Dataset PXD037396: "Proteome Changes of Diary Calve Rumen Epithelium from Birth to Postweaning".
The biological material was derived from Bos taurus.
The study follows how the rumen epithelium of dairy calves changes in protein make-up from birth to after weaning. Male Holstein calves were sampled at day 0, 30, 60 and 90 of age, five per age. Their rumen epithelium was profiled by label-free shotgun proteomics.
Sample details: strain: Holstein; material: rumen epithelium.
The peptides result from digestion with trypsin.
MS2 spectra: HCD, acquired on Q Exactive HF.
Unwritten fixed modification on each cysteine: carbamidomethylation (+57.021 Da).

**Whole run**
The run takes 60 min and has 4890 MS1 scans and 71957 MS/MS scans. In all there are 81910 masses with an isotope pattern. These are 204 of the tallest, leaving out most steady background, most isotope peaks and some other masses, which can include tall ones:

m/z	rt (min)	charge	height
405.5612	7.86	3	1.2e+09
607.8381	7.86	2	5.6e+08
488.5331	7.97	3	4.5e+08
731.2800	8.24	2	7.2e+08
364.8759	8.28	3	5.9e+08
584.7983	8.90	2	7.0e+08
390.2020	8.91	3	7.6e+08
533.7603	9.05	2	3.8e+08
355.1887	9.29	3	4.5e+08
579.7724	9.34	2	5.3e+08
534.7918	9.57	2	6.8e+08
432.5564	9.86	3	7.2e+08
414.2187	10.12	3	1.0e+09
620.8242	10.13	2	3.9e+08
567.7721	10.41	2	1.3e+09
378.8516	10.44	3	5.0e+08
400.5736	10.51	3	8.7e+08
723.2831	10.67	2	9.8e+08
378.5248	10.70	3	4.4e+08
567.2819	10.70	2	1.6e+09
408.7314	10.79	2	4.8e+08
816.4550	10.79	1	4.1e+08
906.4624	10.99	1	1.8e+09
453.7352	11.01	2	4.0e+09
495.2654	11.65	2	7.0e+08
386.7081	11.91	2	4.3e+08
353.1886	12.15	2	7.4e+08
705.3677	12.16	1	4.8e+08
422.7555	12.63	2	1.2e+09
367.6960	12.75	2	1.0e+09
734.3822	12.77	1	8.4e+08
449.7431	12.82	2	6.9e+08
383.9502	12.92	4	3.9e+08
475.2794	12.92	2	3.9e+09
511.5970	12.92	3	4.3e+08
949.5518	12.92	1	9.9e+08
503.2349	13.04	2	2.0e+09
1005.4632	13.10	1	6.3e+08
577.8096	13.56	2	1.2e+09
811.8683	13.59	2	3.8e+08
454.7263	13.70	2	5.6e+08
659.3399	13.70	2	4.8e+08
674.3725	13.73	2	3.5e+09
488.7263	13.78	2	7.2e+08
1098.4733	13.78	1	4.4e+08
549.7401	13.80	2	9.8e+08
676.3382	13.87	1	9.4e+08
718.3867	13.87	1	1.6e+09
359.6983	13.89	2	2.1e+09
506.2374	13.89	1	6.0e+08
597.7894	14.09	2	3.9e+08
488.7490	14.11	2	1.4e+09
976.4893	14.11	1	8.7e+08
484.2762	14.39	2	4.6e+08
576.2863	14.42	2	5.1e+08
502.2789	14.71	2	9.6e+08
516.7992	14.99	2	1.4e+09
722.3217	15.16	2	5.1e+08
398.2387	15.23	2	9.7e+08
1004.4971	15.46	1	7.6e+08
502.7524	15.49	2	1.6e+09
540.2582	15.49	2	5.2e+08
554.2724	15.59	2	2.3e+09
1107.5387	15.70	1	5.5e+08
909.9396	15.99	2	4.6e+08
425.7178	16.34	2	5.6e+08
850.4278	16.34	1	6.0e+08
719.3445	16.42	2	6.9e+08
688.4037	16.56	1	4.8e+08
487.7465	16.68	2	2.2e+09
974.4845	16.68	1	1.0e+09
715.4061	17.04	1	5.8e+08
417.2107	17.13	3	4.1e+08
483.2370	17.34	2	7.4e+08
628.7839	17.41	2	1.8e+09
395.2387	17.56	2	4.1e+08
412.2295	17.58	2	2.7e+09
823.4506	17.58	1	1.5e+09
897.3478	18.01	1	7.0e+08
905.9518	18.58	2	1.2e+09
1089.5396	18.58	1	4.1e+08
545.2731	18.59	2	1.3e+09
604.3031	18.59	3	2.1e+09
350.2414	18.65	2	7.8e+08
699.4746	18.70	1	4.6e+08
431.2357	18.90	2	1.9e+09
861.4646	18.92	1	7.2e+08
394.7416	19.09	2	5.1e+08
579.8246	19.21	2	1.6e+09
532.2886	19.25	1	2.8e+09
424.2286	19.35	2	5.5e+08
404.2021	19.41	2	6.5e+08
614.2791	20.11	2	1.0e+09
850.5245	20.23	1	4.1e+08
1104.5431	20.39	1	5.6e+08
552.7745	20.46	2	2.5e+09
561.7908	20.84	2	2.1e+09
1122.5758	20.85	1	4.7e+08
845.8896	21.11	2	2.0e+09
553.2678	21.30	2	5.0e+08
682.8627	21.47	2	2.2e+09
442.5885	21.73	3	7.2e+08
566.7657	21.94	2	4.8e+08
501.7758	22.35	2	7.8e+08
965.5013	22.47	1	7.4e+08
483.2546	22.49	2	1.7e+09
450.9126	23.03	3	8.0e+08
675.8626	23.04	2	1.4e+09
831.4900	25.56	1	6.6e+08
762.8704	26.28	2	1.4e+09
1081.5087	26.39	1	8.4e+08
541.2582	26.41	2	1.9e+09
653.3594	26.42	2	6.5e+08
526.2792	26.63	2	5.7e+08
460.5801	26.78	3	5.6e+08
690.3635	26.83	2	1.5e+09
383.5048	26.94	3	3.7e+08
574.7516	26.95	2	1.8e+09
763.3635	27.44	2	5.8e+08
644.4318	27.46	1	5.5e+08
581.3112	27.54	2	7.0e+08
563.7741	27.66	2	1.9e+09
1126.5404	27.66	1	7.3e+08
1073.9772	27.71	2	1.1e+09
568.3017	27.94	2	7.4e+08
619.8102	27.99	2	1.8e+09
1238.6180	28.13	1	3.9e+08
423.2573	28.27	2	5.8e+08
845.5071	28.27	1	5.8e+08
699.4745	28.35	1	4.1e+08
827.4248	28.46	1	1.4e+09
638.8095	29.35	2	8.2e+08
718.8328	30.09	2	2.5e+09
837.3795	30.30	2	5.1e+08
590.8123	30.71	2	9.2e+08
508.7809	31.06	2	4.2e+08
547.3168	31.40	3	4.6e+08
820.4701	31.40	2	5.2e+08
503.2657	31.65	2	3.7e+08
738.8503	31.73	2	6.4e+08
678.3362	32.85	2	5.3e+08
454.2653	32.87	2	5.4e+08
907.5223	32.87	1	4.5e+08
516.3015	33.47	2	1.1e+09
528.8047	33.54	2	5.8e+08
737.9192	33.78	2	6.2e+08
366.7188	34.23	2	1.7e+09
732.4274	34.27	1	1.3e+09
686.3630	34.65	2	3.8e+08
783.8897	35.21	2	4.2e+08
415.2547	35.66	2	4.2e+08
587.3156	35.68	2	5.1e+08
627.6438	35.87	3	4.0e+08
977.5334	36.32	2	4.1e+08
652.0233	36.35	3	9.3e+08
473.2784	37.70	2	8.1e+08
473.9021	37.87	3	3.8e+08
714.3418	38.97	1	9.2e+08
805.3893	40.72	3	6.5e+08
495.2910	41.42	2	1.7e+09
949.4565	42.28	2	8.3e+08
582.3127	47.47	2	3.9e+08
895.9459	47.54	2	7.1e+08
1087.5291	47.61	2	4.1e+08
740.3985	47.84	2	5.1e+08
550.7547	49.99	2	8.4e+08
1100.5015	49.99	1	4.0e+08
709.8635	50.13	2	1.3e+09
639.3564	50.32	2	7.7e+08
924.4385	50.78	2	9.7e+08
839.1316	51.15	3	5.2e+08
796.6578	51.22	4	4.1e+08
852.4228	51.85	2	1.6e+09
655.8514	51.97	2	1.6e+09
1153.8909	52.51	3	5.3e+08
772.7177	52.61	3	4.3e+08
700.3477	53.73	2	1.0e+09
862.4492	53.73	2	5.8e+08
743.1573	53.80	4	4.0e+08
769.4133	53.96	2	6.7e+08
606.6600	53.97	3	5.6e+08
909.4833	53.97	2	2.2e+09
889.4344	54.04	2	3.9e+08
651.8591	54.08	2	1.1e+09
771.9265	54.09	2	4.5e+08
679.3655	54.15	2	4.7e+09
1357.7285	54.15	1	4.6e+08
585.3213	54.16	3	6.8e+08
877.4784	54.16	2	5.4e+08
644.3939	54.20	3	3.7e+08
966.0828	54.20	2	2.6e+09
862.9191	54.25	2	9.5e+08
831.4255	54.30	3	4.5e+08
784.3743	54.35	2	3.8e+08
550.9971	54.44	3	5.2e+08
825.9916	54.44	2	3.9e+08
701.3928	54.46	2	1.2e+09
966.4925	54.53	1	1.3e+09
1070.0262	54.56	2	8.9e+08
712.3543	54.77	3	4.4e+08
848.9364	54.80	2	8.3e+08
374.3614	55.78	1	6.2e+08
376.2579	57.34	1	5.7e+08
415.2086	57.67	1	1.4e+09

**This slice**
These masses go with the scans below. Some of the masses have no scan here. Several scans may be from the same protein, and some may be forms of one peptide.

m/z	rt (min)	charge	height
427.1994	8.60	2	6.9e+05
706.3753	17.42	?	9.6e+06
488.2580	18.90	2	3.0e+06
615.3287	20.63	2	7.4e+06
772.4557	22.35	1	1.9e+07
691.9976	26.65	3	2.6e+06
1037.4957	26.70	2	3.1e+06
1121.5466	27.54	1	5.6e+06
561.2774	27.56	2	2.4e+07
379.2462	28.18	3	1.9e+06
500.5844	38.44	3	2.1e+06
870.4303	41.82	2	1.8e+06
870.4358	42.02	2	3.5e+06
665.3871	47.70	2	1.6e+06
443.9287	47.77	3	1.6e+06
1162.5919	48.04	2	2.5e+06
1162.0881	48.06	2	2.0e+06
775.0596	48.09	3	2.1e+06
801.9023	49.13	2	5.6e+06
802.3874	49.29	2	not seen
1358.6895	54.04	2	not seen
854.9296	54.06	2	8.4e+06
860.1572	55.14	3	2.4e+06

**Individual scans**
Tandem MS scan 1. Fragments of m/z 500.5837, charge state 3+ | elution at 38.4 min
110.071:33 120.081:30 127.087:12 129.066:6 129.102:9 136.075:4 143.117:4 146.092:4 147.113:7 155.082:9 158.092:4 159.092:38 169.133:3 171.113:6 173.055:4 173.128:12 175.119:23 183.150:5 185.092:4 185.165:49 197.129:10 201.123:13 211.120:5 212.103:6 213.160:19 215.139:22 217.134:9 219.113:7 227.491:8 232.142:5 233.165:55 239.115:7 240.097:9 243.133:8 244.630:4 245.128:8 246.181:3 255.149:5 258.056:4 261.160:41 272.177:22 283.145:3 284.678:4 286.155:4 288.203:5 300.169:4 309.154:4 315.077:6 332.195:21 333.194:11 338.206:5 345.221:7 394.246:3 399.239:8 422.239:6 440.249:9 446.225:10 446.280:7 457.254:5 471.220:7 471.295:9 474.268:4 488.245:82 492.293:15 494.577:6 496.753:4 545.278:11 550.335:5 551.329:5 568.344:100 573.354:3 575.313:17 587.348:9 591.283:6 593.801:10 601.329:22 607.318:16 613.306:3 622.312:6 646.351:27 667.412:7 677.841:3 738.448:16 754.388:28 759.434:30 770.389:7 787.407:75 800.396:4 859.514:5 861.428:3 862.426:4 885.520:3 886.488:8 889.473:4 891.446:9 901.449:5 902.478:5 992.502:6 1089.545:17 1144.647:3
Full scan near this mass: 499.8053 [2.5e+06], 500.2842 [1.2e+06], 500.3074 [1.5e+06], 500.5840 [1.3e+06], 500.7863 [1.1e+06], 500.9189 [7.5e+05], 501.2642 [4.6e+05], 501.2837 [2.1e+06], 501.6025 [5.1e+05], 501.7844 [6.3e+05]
Call: QQGPPTHFDFLGR
Confidence: almost certain
Runners-up: n/a
Marked peaks: y1 at 175.12 | y2 at 232.14 | y3 at 345.22 | y4 at 492.29 | y5 at 607.32 | y6 at 754.39 | y7 at 891.45 | y7++ at 446.23 | y8 at 992.50 | y8++ at 496.75 | y9 at 1089.55 | y9++ at 545.28 | y10++ at 593.80 | y11++ at 622.31 | y1-NH3 at 158.09 | y11-H2O++ at 613.31 | b2-H2O at 239.12 | b2-NH3 at 240.10 | b6-H2O at 591.28 | a3 at 286.16 | parent-H2O+++ at 494.58 | imm H at 110.07 | imm F at 120.08
Probably co-isolated: LFAVPPNLK (2+), giving y1 at 147.11 | b2 at 261.16 | b3 at 332.20 | y4 at 471.30 | y5 at 568.34 | y6 at 667.41 | y7 at 738.45 | y8 at 885.52

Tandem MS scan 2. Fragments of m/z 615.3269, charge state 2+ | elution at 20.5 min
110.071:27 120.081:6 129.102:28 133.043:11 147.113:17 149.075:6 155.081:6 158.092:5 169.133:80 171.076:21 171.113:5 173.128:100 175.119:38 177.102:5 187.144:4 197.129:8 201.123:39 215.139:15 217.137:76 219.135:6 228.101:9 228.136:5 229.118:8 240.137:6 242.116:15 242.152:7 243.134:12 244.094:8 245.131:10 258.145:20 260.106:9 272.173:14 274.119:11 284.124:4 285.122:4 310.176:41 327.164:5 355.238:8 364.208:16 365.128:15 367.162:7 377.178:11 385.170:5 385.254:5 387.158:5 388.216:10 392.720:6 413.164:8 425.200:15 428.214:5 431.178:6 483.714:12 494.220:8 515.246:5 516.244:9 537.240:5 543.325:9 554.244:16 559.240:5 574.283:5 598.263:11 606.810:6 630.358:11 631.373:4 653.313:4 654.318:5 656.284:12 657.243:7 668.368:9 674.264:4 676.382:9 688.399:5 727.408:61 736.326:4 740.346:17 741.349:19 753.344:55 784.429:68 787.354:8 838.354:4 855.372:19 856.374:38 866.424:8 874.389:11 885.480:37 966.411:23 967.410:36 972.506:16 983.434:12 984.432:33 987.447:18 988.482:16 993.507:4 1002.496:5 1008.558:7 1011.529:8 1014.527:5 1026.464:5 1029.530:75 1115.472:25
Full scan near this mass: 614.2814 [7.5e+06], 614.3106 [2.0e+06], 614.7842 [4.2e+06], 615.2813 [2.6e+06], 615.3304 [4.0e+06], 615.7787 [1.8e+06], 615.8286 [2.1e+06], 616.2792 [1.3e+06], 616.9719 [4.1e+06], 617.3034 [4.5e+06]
Call: SLGSTGPSGTLPR
Confidence: almost certain
Runners-up: n/a
Marked peaks: y1 at 175.12 | y2 at 272.17 | y3 at 385.25 | y5 at 543.33 | y6 at 630.36 | y7 at 727.41 | y7++ at 364.21 | y8 at 784.43 | y8++ at 392.72 | y9 at 885.48 | y10 at 972.51 | y11 at 1029.53 | b2 at 201.12 | b3 at 258.15 | y1-NH3 at 158.09 | y11-H2O at 1011.53 | b3-H2O at 240.14 | b4-H2O at 327.16 | b5-H2O at 428.21 | a2 at 173.13 | parent-NH3++ at 606.81 | int. GPS at 242.12
Probably co-isolated: IMQDSVEDYK (2+), giving y1 at 147.11 | b2 at 245.13 | y2 at 310.18 | y3 at 425.20 | y4 at 554.24 | y5 at 653.31 | y6 at 740.35 | y7 at 855.37 | y8 at 983.43

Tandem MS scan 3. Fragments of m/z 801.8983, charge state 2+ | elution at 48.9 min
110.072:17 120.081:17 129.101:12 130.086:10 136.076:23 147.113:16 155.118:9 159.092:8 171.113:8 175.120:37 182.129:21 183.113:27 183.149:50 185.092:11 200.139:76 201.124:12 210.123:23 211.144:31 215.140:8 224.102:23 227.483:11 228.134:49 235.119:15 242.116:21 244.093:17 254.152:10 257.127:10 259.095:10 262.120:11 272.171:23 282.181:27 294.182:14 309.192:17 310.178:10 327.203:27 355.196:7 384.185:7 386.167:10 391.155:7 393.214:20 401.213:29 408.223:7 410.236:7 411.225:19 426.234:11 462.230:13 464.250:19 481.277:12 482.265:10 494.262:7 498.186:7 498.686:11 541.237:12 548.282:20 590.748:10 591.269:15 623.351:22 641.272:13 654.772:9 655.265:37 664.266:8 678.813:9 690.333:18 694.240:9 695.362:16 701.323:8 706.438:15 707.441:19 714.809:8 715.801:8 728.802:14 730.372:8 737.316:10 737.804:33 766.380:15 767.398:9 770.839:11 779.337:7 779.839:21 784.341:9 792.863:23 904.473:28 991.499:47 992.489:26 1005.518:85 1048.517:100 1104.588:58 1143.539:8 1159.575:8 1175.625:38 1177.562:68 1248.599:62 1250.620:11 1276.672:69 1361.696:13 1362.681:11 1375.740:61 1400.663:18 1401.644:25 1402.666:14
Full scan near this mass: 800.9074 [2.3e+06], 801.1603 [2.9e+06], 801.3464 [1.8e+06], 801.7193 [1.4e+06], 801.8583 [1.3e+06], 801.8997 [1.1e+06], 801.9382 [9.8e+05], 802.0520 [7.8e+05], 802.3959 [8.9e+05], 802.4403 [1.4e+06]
Call: GSPLAEGPQAFFPER
Confidence: almost certain
Runners-up: n/a
Marked peaks: y1 at 175.12 | y3 at 401.21 | y4 at 548.28 | y6 at 766.38 | y8 at 991.50 | y9 at 1048.52 | y10 at 1177.56 | y11 at 1248.60 | y12 at 1361.70 | b3 at 242.12 | b4 at 355.20 | b5 at 426.23 | y3-NH3 at 384.19 | b3-H2O at 224.10 | b5-H2O at 408.22 | int. PLA at 282.18 | int. PLAE at 411.23 | imm F at 120.08
Probably co-isolated: QVVTAVTTLVEASER (2+), giving b2 at 228.13 | b3 at 327.20 | y4 at 462.23 | y5 at 591.27 | y8 at 904.47 | y9 at 1005.52 | y10 at 1104.59 | y11 at 1175.63 | y12 at 1276.67 | y13 at 1375.74

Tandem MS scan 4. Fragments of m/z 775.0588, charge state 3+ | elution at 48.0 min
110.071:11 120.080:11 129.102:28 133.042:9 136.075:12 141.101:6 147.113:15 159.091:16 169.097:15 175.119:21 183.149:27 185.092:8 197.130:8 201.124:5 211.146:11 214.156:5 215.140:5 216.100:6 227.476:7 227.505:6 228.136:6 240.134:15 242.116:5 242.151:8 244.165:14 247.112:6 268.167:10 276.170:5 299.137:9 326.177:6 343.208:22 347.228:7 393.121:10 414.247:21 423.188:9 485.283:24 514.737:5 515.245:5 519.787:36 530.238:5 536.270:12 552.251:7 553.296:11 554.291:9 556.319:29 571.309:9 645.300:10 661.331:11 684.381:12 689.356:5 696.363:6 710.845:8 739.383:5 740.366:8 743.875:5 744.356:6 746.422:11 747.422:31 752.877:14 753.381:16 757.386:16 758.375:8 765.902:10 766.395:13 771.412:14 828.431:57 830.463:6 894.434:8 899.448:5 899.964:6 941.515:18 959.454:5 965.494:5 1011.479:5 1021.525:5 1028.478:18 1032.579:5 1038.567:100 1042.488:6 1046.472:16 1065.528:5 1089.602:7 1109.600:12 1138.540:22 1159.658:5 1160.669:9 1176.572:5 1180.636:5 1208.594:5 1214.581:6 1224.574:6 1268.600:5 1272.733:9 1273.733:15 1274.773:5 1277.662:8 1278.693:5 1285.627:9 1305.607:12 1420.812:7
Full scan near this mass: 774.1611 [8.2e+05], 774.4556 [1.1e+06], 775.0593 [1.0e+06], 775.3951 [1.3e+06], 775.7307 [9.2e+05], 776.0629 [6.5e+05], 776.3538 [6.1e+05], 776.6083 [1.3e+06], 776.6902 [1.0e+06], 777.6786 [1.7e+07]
Call: QLESLWSDSPAAPLGSQAAAPAR
Confidence: almost certain
Runners-up: n/a
Marked peaks: y1 at 175.12 | y3 at 343.21 | y4 at 414.25 | y5 at 485.28 | y6 at 556.32 | y7 at 684.38 | y8 at 771.41 | y9 at 828.43 | y10 at 941.52 | y11 at 1038.57 | y11++ at 519.79 | y12 at 1109.60 | y13 at 1180.64 | b2 at 242.15 | b5 at 571.31 | b6 at 757.39 | b8 at 959.45 | b9 at 1046.47 | b11 at 1214.58 | y3-NH3 at 326.18 | b5-H2O at 553.30 | b5-NH3 at 554.29 | b6-H2O at 739.38 | b6-NH3 at 740.37 | b9-H2O at 1028.48 | a2 at 214.16 | int. PA-CO at 141.10 | int. PA at 169.10 | int. PL-CO at 183.15 | int. SP at 185.09 | int. SL at 201.12 | int. PL at 211.15 | int. SQ at 216.10 | int. PAA at 240.13 | int. PLG at 268.17 | imm W at 159.09

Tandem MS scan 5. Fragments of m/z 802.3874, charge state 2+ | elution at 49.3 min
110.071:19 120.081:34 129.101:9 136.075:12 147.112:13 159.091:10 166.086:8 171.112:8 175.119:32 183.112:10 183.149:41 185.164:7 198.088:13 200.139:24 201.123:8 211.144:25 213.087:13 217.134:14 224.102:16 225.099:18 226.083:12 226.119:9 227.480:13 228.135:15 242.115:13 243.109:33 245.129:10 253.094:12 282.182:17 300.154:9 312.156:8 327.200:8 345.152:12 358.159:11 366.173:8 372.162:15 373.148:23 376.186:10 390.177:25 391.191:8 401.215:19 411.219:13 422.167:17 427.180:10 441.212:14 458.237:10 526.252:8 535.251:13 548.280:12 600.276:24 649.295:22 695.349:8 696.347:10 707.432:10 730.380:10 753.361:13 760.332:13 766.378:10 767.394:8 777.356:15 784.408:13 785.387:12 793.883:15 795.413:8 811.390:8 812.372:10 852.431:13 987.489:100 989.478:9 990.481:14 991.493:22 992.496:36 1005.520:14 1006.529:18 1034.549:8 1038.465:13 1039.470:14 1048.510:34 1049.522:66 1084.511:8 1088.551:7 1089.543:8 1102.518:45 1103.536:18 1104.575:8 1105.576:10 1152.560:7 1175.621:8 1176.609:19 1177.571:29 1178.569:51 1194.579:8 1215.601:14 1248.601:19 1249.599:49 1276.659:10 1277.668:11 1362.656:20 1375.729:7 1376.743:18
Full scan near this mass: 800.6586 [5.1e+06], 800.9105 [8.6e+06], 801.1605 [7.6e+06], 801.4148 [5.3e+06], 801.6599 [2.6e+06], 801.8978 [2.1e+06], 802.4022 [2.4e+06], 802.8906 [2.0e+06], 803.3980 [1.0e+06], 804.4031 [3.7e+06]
Relative to scan 3, this peptide measures about 0.98 Da heavier. Shared peaks include that scan's b3, y1, y3, y4 and y6. Moved by the same mass: that scan's y8 to 992.50, y11 to 1249.60, y12 to 1362.66.
Call: GSPLAEGPQ[+0.9840]AFFPER
Confidence: highly likely
Runners-up: n/a
Marked peaks: y1 at 175.12 | y3 at 401.22 | y4 at 548.28 | y5 at 695.35 | y6 at 766.38 | y8 at 992.50 | y9 at 1049.52 | y10 at 1178.57 | y11 at 1249.60 | y12 at 1362.66 | b3 at 242.12 | b3-H2O at 224.10 | b11-NH3 at 1039.47 | parent-NH3++ at 793.88 | int. PLA at 282.18 | imm F at 120.08

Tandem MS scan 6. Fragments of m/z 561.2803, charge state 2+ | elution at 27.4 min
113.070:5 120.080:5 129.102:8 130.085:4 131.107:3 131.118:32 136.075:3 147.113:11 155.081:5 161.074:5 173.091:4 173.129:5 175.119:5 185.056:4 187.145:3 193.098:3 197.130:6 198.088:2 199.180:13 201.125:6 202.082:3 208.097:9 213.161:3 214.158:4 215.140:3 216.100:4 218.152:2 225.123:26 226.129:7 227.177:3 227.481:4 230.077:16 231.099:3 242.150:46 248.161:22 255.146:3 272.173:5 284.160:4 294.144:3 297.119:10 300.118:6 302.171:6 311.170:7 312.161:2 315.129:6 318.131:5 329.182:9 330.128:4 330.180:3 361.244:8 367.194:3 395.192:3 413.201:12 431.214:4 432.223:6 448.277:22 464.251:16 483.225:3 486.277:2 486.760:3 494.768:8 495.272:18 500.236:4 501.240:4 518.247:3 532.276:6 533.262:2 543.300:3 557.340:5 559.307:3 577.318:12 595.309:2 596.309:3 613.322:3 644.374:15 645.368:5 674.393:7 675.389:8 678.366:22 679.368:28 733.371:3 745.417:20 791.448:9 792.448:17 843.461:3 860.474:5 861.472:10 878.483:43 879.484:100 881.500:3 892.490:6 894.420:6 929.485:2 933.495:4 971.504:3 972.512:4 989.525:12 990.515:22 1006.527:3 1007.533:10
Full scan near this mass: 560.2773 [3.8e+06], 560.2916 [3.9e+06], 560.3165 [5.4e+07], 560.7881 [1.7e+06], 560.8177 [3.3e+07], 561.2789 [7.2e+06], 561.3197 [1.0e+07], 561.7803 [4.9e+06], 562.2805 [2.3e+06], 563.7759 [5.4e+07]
Call: DNFTSATLPR
Confidence: highly likely
Runners-up: n/a
Marked peaks: y1 at 175.12 | y2 at 272.17 | y5 at 557.34 | y6 at 644.37 | y7 at 745.42 | y8 at 892.49 | y9 at 1006.53 | b2 at 230.08 | y2-NH3 at 255.15 | y9-H2O++ at 494.77 | a2 at 202.08 | imm F at 120.08
Probably co-isolated: LQSLTESLTK (2+), giving y1 at 147.11 | b2 at 242.15 | y2 at 248.16 | b3 at 329.18 | y3 at 361.24 | y4 at 448.28 | y5 at 577.32 | y6 at 678.37 | y7 at 791.45 | y8 at 878.48

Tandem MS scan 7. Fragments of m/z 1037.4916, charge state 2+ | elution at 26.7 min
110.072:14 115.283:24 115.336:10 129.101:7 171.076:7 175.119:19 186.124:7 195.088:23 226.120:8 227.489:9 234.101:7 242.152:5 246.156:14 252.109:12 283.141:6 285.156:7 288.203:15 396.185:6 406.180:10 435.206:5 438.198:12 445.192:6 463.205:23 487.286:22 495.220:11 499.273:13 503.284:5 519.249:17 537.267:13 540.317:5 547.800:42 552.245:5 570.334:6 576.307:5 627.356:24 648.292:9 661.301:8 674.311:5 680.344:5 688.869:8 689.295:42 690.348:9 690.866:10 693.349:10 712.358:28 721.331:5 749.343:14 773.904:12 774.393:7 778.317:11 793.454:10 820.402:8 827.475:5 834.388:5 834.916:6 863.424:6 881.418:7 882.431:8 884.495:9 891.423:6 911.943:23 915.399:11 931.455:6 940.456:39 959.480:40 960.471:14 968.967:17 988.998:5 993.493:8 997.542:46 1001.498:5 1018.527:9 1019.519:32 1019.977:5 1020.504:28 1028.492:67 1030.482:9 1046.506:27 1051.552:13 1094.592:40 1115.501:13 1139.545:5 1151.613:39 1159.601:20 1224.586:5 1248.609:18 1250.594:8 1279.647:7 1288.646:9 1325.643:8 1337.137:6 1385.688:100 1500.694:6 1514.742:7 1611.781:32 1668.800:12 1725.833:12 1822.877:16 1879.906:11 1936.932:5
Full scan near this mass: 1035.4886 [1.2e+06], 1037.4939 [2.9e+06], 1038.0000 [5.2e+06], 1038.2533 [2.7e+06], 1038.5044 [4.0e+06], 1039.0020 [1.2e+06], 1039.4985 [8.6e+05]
Call: HGGPGGPEPELSPITEGSEAR
Confidence: almost certain
Runners-up: n/a
Marked peaks: y1 at 175.12 | y2 at 246.16 | y5 at 519.25 | y6 at 648.29 | y7 at 749.34 | y9 at 959.48 | y10 at 1046.51 | y11 at 1159.60 | y12 at 1288.65 | y13 at 1385.69 | y13++ at 693.35 | y14 at 1514.74 | y15 at 1611.78 | y16 at 1668.80 | y16++ at 834.92 | y17 at 1725.83 | y17++ at 863.42 | y18 at 1822.88 | y18++ at 911.94 | y19 at 1879.91 | y19++ at 940.46 | y20 at 1936.93 | y20++ at 968.97 | b2 at 195.09 | b3 at 252.11 | b5 at 406.18 | b6 at 463.21 | b8 at 689.30 | b10 at 915.40 | b11 at 1028.49 | b12 at 1115.50 | b14 at 1325.64 | y19-H2O++ at 931.46 | y20-NH3++ at 960.47 | b3-H2O at 234.10 | b6-H2O at 445.19 | a8 at 661.30 | int. PGGPE at 438.20 | imm H at 110.07

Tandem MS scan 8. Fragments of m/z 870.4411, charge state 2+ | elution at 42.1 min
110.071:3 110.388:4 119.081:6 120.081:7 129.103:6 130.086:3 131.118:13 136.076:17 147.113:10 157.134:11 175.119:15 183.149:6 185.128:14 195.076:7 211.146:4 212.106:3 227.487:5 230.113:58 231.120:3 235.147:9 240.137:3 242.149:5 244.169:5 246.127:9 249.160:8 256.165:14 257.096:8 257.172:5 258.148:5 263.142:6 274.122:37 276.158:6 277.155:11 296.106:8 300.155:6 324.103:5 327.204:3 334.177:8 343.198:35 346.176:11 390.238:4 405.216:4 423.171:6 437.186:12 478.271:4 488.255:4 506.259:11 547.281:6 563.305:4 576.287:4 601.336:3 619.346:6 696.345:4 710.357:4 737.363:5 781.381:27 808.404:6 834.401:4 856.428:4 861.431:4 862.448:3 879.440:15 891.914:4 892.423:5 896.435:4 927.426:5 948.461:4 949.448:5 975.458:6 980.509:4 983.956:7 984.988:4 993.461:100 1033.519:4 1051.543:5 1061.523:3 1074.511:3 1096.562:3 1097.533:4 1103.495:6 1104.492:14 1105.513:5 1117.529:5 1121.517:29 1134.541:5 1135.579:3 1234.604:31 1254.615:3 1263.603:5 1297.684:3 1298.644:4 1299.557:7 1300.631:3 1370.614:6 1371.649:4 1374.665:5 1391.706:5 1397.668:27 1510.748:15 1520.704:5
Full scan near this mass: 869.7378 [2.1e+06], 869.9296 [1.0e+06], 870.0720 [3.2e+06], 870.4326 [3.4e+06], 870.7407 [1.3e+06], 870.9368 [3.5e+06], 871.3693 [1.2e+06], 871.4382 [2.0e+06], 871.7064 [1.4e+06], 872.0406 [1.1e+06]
Call: TQLYLQPDAYGSLDR
Confidence: highly likely
Runners-up: n/a
Marked peaks: y1 at 175.12 | y5 at 547.28 | y7 at 781.38 | y9 at 993.46 | y10 at 1121.52 | y11 at 1234.60 | y12 at 1397.67 | y13 at 1510.75 | b2 at 230.11 | b3 at 343.20 | b4 at 506.26 | b5 at 619.35 | y9-H2O at 975.46 | y10-NH3 at 1104.49 | b2-H2O at 212.11 | b4-H2O at 488.26 | b5-H2O at 601.34 | parent-H2O++ at 861.43 | int. QL at 242.15 | int. LY-CO at 249.16 | int. LY at 277.16 | int. LYL at 390.24 | imm Y at 136.08

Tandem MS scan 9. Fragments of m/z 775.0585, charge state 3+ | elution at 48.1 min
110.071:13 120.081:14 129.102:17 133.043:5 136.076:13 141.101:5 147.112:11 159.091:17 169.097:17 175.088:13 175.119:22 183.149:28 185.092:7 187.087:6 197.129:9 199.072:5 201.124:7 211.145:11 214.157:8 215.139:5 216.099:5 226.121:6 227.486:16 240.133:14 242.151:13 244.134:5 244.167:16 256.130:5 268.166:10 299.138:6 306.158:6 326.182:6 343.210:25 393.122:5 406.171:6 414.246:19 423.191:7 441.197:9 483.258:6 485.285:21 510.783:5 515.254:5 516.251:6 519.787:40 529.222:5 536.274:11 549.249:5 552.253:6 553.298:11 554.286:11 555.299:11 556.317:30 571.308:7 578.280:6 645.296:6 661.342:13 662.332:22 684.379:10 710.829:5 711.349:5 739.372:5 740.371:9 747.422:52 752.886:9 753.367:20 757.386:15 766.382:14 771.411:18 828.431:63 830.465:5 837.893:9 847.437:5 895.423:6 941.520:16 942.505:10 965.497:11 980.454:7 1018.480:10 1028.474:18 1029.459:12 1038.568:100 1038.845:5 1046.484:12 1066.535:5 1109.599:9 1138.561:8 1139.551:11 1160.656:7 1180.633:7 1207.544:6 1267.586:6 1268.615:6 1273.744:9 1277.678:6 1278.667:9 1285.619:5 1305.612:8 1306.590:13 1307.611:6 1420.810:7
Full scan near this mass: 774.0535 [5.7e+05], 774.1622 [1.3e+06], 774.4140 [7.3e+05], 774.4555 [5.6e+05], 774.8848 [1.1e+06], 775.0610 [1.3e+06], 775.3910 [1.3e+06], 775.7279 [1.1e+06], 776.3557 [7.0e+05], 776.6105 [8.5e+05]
Same precursor as scan 4 and at about the same time. Recurring here: that scan's y7, y8, y9, y10, y11, y11++, y12 and y13.
Call: QLESLWSDSPAAPLGSQAAAPAR
Confidence: almost certain
Runners-up: n/a
Marked peaks: y1 at 175.12 | y3 at 343.21 | y4 at 414.25 | y5 at 485.29 | y6 at 556.32 | y7 at 684.38 | y8 at 771.41 | y9 at 828.43 | y10 at 941.52 | y11 at 1038.57 | y11++ at 519.79 | y12 at 1109.60 | y12++ at 555.30 | y13 at 1180.63 | y14 at 1277.68 | y16++ at 740.37 | b2 at 242.15 | b5 at 571.31 | b6 at 757.39 | b9 at 1046.48 | b12 at 1285.62 | y3-NH3 at 326.18 | y11-H2O++ at 510.78 | b4-NH3 at 441.20 | b5-H2O at 553.30 | b5-NH3 at 554.29 | b6-H2O at 739.37 | b9-H2O at 1028.47 | b9-NH3 at 1029.46 | b12-H2O at 1267.59 | a2 at 214.16 | a9 at 1018.48 | int. PA-CO at 141.10 | int. PA at 169.10 | int. PL-CO at 183.15 | int. SP at 185.09 | int. SL at 201.12 | int. PL at 211.15 | int. SQ at 216.10 | int. PAA at 240.13 | int. SPA at 256.13 | int. PLG at 268.17 | int. PLGSQ at 483.26 | imm W at 159.09

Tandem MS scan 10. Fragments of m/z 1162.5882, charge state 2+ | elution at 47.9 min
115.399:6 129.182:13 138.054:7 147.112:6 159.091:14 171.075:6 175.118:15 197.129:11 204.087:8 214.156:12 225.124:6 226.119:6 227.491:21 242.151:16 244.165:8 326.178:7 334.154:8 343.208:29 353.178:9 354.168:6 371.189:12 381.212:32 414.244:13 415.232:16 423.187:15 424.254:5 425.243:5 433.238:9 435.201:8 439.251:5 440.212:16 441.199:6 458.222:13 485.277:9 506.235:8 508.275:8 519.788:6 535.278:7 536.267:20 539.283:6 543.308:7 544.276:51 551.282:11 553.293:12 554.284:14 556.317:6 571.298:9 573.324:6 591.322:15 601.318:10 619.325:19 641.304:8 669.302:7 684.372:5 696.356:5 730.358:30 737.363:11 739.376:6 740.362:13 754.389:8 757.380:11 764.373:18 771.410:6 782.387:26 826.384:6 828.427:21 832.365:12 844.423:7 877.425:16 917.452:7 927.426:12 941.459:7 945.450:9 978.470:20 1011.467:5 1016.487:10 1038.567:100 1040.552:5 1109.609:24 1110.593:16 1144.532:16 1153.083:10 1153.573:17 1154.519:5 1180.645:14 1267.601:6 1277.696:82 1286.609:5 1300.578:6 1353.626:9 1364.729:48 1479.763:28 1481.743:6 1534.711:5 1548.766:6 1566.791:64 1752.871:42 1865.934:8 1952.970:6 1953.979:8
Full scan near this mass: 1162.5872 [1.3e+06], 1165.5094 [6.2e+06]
Call: QLESLWSDSPAAPLGSQAAAPAR via the M+1 peak
Confidence: almost certain
Runners-up: n/a
Marked peaks: y1 at 175.12 | y3 at 343.21 | y4 at 414.24 | y5 at 485.28 | y6 at 556.32 | y7 at 684.37 | y8 at 771.41 | y9 at 828.43 | y11 at 1038.57 | y11++ at 519.79 | y12 at 1109.61 | y13 at 1180.65 | y14 at 1277.70 | y15 at 1364.73 | y16 at 1479.76 | y17 at 1566.79 | y18 at 1752.87 | y19 at 1865.93 | y20 at 1952.97 | b2 at 242.15 | b3 at 371.19 | b4 at 458.22 | b5 at 571.30 | b6 at 757.38 | b7 at 844.42 | y3-NH3 at 326.18 | y6-NH3 at 539.28 | y8-NH3 at 754.39 | y17-H2O at 1548.77 | b2-NH3 at 225.12 | b3-H2O at 353.18 | b3-NH3 at 354.17 | b4-H2O at 440.21 | b4-NH3 at 441.20 | b5-H2O at 553.29 | b5-NH3 at 554.28 | b6-H2O at 739.38 | b6-NH3 at 740.36 | b12-H2O at 1267.60 | a2 at 214.16 | parent-H2O++ at 1153.08 | parent-NH3++ at 1153.57 | imm W at 159.09 | y20 iso1 at 1953.98

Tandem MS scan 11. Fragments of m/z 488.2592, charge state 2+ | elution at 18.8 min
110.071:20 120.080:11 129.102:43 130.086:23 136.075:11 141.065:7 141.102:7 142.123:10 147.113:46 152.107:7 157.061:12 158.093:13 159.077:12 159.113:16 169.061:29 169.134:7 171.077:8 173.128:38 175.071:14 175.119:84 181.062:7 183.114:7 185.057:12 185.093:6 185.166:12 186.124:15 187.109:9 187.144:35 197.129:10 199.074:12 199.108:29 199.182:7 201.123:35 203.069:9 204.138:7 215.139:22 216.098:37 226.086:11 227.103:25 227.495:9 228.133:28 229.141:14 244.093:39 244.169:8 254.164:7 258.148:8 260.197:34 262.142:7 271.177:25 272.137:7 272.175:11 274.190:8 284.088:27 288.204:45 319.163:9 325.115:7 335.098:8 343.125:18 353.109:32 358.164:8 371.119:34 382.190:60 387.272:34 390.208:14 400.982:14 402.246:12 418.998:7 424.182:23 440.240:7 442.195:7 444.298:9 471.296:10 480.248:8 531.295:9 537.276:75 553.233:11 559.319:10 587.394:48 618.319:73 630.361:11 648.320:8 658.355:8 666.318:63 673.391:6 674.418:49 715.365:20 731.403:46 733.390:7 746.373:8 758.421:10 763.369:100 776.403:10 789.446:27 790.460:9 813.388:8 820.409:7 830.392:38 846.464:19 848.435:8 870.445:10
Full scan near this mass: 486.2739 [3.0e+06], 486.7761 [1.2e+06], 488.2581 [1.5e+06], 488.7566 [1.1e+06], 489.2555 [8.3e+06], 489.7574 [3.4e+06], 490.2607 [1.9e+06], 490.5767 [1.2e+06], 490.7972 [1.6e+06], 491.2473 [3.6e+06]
Call: EGDSVTVLR
Confidence: almost certain
Runners-up: n/a
Marked peaks: y1 at 175.12 | y2 at 288.20 | y3 at 387.27 | y5 at 587.39 | y6 at 674.42 | y7 at 789.45 | y8 at 846.46 | y1-NH3 at 158.09 | y2-NH3 at 271.18 | y4-NH3 at 471.30 | b2-H2O at 169.06 | b3-H2O at 284.09 | b4-H2O at 371.12 | a2 at 159.08
Probably co-isolated: RPWFAGDK (2+), giving y1 at 147.11 | y2 at 262.14 | y3 at 319.16 | b3 at 440.24 | b6 at 715.37 | b7 at 830.39

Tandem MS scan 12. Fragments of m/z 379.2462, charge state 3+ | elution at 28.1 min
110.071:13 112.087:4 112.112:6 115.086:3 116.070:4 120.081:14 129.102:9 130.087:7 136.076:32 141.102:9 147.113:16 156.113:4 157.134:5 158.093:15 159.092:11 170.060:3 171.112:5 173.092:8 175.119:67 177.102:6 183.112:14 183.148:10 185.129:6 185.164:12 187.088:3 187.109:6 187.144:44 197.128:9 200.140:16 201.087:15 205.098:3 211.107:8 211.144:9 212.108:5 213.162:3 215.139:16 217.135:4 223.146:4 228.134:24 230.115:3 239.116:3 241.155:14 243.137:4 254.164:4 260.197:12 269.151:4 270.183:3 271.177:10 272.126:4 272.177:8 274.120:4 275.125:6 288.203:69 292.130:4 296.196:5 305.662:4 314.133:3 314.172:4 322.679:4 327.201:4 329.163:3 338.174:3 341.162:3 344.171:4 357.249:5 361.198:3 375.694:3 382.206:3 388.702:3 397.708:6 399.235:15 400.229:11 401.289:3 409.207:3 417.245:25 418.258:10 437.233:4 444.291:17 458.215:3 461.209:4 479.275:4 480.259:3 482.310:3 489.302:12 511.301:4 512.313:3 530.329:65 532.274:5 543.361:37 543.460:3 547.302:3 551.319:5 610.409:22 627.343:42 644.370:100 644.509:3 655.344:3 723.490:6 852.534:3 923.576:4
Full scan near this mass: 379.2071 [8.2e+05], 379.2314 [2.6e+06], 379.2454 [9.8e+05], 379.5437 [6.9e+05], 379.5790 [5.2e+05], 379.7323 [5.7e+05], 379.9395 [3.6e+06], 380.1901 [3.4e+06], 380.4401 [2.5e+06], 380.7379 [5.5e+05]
Call: VLAEIPRPLK
Confidence: highly likely
Runners-up: n/a
Marked peaks: y1 at 147.11 | y2 at 260.20 | y3 at 357.25 | y5 at 610.41 | y6 at 723.49 | y7 at 852.53 | y8 at 923.58 | b2 at 213.16 | y1-H2O at 129.10 | y1-NH3 at 130.09 | y7-NH3++ at 418.26 | a2 at 185.16 | imm R-NH3 at 112.09

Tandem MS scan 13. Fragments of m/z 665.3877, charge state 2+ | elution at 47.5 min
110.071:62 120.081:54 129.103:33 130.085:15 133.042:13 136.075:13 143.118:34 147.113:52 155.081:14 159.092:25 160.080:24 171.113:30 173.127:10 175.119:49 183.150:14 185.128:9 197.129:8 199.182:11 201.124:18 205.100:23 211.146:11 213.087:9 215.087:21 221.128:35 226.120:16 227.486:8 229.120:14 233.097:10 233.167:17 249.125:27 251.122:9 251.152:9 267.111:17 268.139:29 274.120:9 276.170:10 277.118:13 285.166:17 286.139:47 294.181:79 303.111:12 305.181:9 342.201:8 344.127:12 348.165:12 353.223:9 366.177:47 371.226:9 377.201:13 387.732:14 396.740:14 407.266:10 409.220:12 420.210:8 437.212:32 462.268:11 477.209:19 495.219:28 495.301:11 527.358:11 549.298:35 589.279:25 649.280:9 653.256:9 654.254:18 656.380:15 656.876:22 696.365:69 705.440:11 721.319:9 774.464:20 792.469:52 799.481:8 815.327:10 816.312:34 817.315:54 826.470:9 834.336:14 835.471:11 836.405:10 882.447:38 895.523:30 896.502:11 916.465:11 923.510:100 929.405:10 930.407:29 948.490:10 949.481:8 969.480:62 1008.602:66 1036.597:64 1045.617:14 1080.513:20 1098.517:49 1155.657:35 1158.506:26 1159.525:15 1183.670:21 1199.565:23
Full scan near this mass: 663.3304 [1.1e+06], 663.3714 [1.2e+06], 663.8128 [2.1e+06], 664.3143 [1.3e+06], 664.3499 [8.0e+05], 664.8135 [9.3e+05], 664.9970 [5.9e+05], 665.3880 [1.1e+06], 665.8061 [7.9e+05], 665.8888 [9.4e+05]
Call: QRPIPLSMIFK
Confidence: almost certain
Runners-up: n/a
Marked peaks: y1 at 147.11 | y2 at 294.18 | y3 at 407.27 | y7 at 835.47 | y9 at 1045.62 | b2 at 285.17 | b4 at 495.30 | b6 at 705.44 | b6++ at 353.22 | b7 at 792.47 | b7++ at 396.74 | b8 at 923.51 | b8++ at 462.27 | b9 at 1036.60 | b10 at 1183.67 | y1-H2O at 129.10 | y1-NH3 at 130.09 | y2-H2O at 276.17 | b2-NH3 at 268.14 | b7-H2O at 774.46 | b7-H2O++ at 387.73 | a8 at 895.52 | a9 at 1008.60 | parent-H2O++ at 656.38 | parent-NH3++ at 656.88 | imm F at 120.08
Probably co-isolated: MTESWFSSLSR (2+), giving y1 at 175.12 | b2 at 233.10 | y5 at 549.30 | y6 at 696.37 | y7 at 882.45 | y8 at 969.48 | y9 at 1098.52 | y10 at 1199.57

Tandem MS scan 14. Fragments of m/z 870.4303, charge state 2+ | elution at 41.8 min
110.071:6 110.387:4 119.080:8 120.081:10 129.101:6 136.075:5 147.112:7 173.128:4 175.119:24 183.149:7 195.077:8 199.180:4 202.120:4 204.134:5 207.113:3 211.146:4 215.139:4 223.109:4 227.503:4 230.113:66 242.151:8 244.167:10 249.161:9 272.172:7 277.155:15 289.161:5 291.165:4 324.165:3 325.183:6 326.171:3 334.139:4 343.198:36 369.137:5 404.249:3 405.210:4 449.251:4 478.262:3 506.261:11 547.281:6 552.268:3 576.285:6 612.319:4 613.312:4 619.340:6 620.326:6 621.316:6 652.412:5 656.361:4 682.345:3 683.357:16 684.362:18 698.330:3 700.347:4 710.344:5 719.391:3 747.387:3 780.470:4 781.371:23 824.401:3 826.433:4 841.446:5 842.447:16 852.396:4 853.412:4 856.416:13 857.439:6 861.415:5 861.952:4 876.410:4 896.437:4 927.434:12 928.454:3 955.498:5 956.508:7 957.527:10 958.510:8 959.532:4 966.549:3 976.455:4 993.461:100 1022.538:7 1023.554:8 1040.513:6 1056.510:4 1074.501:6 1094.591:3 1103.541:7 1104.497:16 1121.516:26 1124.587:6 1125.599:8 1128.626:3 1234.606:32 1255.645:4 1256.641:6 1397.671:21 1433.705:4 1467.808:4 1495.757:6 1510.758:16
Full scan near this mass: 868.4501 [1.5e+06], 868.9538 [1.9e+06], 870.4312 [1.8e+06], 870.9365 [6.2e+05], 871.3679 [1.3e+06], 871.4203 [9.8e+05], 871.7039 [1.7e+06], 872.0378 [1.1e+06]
The same precursor as scan 8 and at about the same time. The peaks in common include that scan's y1, y5, y7, y9, y10, y11, y12 and y13.
Call: TQLYLQPDAYGSLDR
Confidence: almost certain
Runners-up: n/a
Marked peaks: y1 at 175.12 | y5 at 547.28 | y6 at 710.34 | y7 at 781.37 | y9 at 993.46 | y10 at 1121.52 | y11 at 1234.61 | y12 at 1397.67 | y13 at 1510.76 | b2 at 230.11 | b3 at 343.20 | b4 at 506.26 | b5 at 619.34 | y10-NH3 at 1104.50 | b3-H2O at 325.18 | b3-NH3 at 326.17 | b7-H2O at 826.43 | b13-NH3 at 1433.71 | a2 at 202.12 | a4 at 478.26 | parent-H2O++ at 861.42 | int. QL at 242.15 | int. LY-CO at 249.16 | int. LY at 277.16 | int. QLY at 405.21 | imm Y at 136.08

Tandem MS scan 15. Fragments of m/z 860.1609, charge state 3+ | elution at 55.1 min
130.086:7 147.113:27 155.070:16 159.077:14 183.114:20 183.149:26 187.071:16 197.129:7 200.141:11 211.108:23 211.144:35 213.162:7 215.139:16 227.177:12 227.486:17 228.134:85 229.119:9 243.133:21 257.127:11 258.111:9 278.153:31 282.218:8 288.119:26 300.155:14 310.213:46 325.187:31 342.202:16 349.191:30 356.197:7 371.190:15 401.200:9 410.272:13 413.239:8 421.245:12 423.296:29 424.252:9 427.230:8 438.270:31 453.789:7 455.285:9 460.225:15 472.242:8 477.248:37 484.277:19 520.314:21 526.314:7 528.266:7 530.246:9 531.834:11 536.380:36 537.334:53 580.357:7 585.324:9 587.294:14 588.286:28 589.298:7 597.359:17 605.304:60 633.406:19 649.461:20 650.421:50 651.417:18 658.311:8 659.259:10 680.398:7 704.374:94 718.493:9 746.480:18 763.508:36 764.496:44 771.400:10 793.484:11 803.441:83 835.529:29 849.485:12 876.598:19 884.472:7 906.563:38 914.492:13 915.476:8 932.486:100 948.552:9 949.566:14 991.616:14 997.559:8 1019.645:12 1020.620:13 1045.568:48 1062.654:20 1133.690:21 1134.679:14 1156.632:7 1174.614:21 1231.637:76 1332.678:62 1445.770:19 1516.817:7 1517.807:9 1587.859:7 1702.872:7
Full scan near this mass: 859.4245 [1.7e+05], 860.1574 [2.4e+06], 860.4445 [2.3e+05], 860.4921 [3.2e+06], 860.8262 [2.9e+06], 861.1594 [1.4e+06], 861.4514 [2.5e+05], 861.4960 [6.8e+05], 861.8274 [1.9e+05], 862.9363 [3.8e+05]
Call: LNPLVLLLDAALTGELEVVQQAMK
Confidence: almost certain
Runners-up: n/a
Marked peaks: y1 at 147.11 | y2 at 278.15 | y3 at 349.19 | y4 at 477.25 | y5 at 605.30 | y6 at 704.37 | y7 at 803.44 | y8 at 932.49 | y9 at 1045.57 | y10 at 1174.61 | y11 at 1231.64 | y12 at 1332.68 | y13 at 1445.77 | y14 at 1516.82 | y15 at 1587.86 | y16 at 1702.87 | b2 at 228.13 | b3 at 325.19 | b4 at 438.27 | b5 at 537.33 | b6 at 650.42 | b7 at 763.51 | b8 at 876.60 | b9 at 991.62 | b10 at 1062.65 | b11 at 1133.69 | y1-NH3 at 130.09 | y4-NH3 at 460.23 | y5-NH3 at 588.29 | b2-NH3 at 211.11 | b4-NH3 at 421.25 | b5-NH3 at 520.31 | b7-NH3 at 746.48 | a2 at 200.14 | int. TG at 159.08 | int. PL-CO at 183.15 | int. DA at 187.07 | int. LT-H2O at 197.13 | int. PL at 211.14 | int. LV at 213.16 | int. LT at 215.14 | int. LL at 227.18 | int. LD at 229.12 | int. EL at 243.13 | int. DAA at 258.11 | int. TGE at 288.12 | int. LDA at 300.16 | int. PLV at 310.21 | int. LLD at 342.20 | int. LDAA at 371.19 | int. LTGE at 401.20 | int. LLDA at 413.24 | int. PLVL at 423.30 | int. NPLV at 424.25 | int. VQQA at 427.23 | int. LLLD at 455.29 | int. PLVLL at 536.38 | int. PLVLLL at 649.46

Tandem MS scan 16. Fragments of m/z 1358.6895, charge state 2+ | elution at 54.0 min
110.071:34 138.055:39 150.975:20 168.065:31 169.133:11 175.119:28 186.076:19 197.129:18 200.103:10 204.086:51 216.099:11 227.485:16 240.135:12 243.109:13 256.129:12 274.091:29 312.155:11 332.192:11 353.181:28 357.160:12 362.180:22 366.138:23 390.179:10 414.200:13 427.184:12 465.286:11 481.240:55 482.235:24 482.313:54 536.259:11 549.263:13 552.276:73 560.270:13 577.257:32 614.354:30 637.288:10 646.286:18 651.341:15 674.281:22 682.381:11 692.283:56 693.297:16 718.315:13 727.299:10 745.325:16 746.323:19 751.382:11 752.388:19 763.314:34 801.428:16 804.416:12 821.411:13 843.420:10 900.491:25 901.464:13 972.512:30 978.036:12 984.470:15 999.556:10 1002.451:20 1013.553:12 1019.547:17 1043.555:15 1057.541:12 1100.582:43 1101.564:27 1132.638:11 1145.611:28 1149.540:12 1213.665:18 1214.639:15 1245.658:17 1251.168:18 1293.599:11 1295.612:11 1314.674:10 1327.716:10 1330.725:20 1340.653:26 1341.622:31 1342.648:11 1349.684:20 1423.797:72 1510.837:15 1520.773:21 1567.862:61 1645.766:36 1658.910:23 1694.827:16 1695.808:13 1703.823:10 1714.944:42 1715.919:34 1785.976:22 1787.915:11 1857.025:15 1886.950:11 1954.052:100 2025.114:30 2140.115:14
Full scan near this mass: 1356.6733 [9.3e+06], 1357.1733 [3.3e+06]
Call: PGTSAYDAPAAFGSPLLGAGGSAFAPPLR
Confidence: almost certain
Runners-up: n/a
Marked peaks: y1 at 175.12 | y4 at 482.31 | y10 at 972.51 | y11 at 1043.56 | y12 at 1100.58 | y13 at 1213.67 | y15 at 1423.80 | y16 at 1510.84 | y17 at 1567.86 | y18 at 1714.94 | y19 at 1785.98 | y20 at 1857.03 | y21 at 1954.05 | y22 at 2025.11 | y23 at 2140.12 | b3 at 256.13 | b5 at 414.20 | b6 at 577.26 | b7 at 692.28 | b8 at 763.31 | b11 at 1002.45 | b12 at 1149.54 | b14 at 1293.60 | y4-NH3 at 465.29 | b7-H2O at 674.28 | b8-H2O at 745.33 | a6 at 549.26 | parent-H2O++ at 1349.68 | int. GSA at 216.10 | int. APA at 240.14 | int. GAGG at 243.11

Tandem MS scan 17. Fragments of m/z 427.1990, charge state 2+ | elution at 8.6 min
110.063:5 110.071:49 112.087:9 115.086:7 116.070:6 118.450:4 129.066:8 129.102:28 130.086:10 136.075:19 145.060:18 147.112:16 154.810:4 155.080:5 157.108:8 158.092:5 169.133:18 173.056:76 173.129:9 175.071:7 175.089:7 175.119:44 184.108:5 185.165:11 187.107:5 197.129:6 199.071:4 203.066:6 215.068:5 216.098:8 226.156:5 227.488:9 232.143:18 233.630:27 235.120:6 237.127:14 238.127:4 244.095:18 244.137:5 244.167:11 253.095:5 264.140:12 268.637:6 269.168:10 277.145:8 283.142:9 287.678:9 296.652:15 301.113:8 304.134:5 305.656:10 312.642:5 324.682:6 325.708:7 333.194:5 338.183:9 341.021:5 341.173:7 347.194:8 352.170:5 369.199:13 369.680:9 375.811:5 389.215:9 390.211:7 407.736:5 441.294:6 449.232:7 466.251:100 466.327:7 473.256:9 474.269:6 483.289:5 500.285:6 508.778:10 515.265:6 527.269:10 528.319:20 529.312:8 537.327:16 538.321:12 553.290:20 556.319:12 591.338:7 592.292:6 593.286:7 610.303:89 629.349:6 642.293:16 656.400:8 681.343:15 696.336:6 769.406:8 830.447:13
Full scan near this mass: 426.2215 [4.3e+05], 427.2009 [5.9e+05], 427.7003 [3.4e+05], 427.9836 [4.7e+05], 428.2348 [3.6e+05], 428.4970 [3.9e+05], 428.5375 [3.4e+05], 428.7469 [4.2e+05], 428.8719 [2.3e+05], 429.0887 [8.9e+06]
Call: DGAGSPHGR
Confidence: almost certain
Runners-up: n/a
Marked peaks: y1 at 175.12 | y2 at 232.14 | y3 at 369.20 | y4 at 466.25 | y4++ at 233.63 | y5 at 553.29 | y5++ at 277.15 | y6 at 610.30 | y6++ at 305.66 | y7 at 681.34 | y7++ at 341.17 | y8++ at 369.68 | b2 at 173.06 | b3 at 244.10 | b4 at 301.11 | y1-H2O at 157.11 | y1-NH3 at 158.09 | y3-NH3 at 352.17 | y4-NH3 at 449.23 | y5-NH3++ at 268.64 | y6-H2O at 592.29 | y6-NH3 at 593.29 | y6-H2O++ at 296.65 | a2 at 145.06 | a3 at 216.10 | int. GA at 129.07 | int. PH at 235.12 | imm H at 110.07 | imm R-NH3 at 112.09

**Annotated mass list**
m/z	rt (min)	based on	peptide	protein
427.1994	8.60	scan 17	DGAGSPHGR	PPP1R13L
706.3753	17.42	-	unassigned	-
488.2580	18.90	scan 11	EGDSVTVLR	PPP1R13L
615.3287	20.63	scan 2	SLGSTGPSGTLPR	PPP1R13L
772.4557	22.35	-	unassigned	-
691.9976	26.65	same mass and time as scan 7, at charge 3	HGGPGGPEPELSPITEGSEAR	PPP1R13L
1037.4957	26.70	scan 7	HGGPGGPEPELSPITEGSEAR	PPP1R13L
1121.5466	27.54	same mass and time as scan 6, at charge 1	DNFTSATLPR	PPP1R13L
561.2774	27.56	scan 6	DNFTSATLPR	PPP1R13L
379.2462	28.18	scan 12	VLAEIPRPLK	PPP1R13L
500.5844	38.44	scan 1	QQGPPTHFDFLGR	PPP1R13L
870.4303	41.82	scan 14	TQLYLQPDAYGSLDR	PPP1R13L
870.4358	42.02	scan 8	TQLYLQPDAYGSLDR	PPP1R13L
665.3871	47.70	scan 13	QRPIPLSMIFK	PPP1R13L
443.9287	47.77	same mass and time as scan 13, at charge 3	QRPIPLSMIFK	PPP1R13L
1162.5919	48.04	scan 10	QLESLWSDSPAAPLGSQAAAPAR via the M+1 peak	PPP1R13L
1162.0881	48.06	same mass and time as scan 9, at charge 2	QLESLWSDSPAAPLGSQAAAPAR	PPP1R13L
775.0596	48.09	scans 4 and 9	QLESLWSDSPAAPLGSQAAAPAR	PPP1R13L
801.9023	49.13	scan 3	GSPLAEGPQAFFPER	PPP1R13L
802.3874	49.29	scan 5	GSPLAEGPQ[+0.9840]AFFPER	PPP1R13L
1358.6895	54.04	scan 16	PGTSAYDAPAAFGSPLLGAGGSAFAPPLR	PPP1R13L
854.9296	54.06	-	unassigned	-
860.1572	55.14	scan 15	LNPLVLLLDAALTGELEVVQQAMK	PPP1R13L

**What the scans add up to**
- Scans 1, 2, 3, 4, 5, 6, 7, 8, 9, 10, 11, 12, 13, 14, 15, 16 and 17: 13 peptides of Protein phosphatase 1 regulatory subunit 13 like (PPP1R13L, F6RNH4). These scans cover residues 134-156, 213-227, 237-245, 256-268, 274-288, 294-322, 389-398, 419-431, 454-464, 606-615, 647-667, 716-739 and 872-880 of its 919 residues.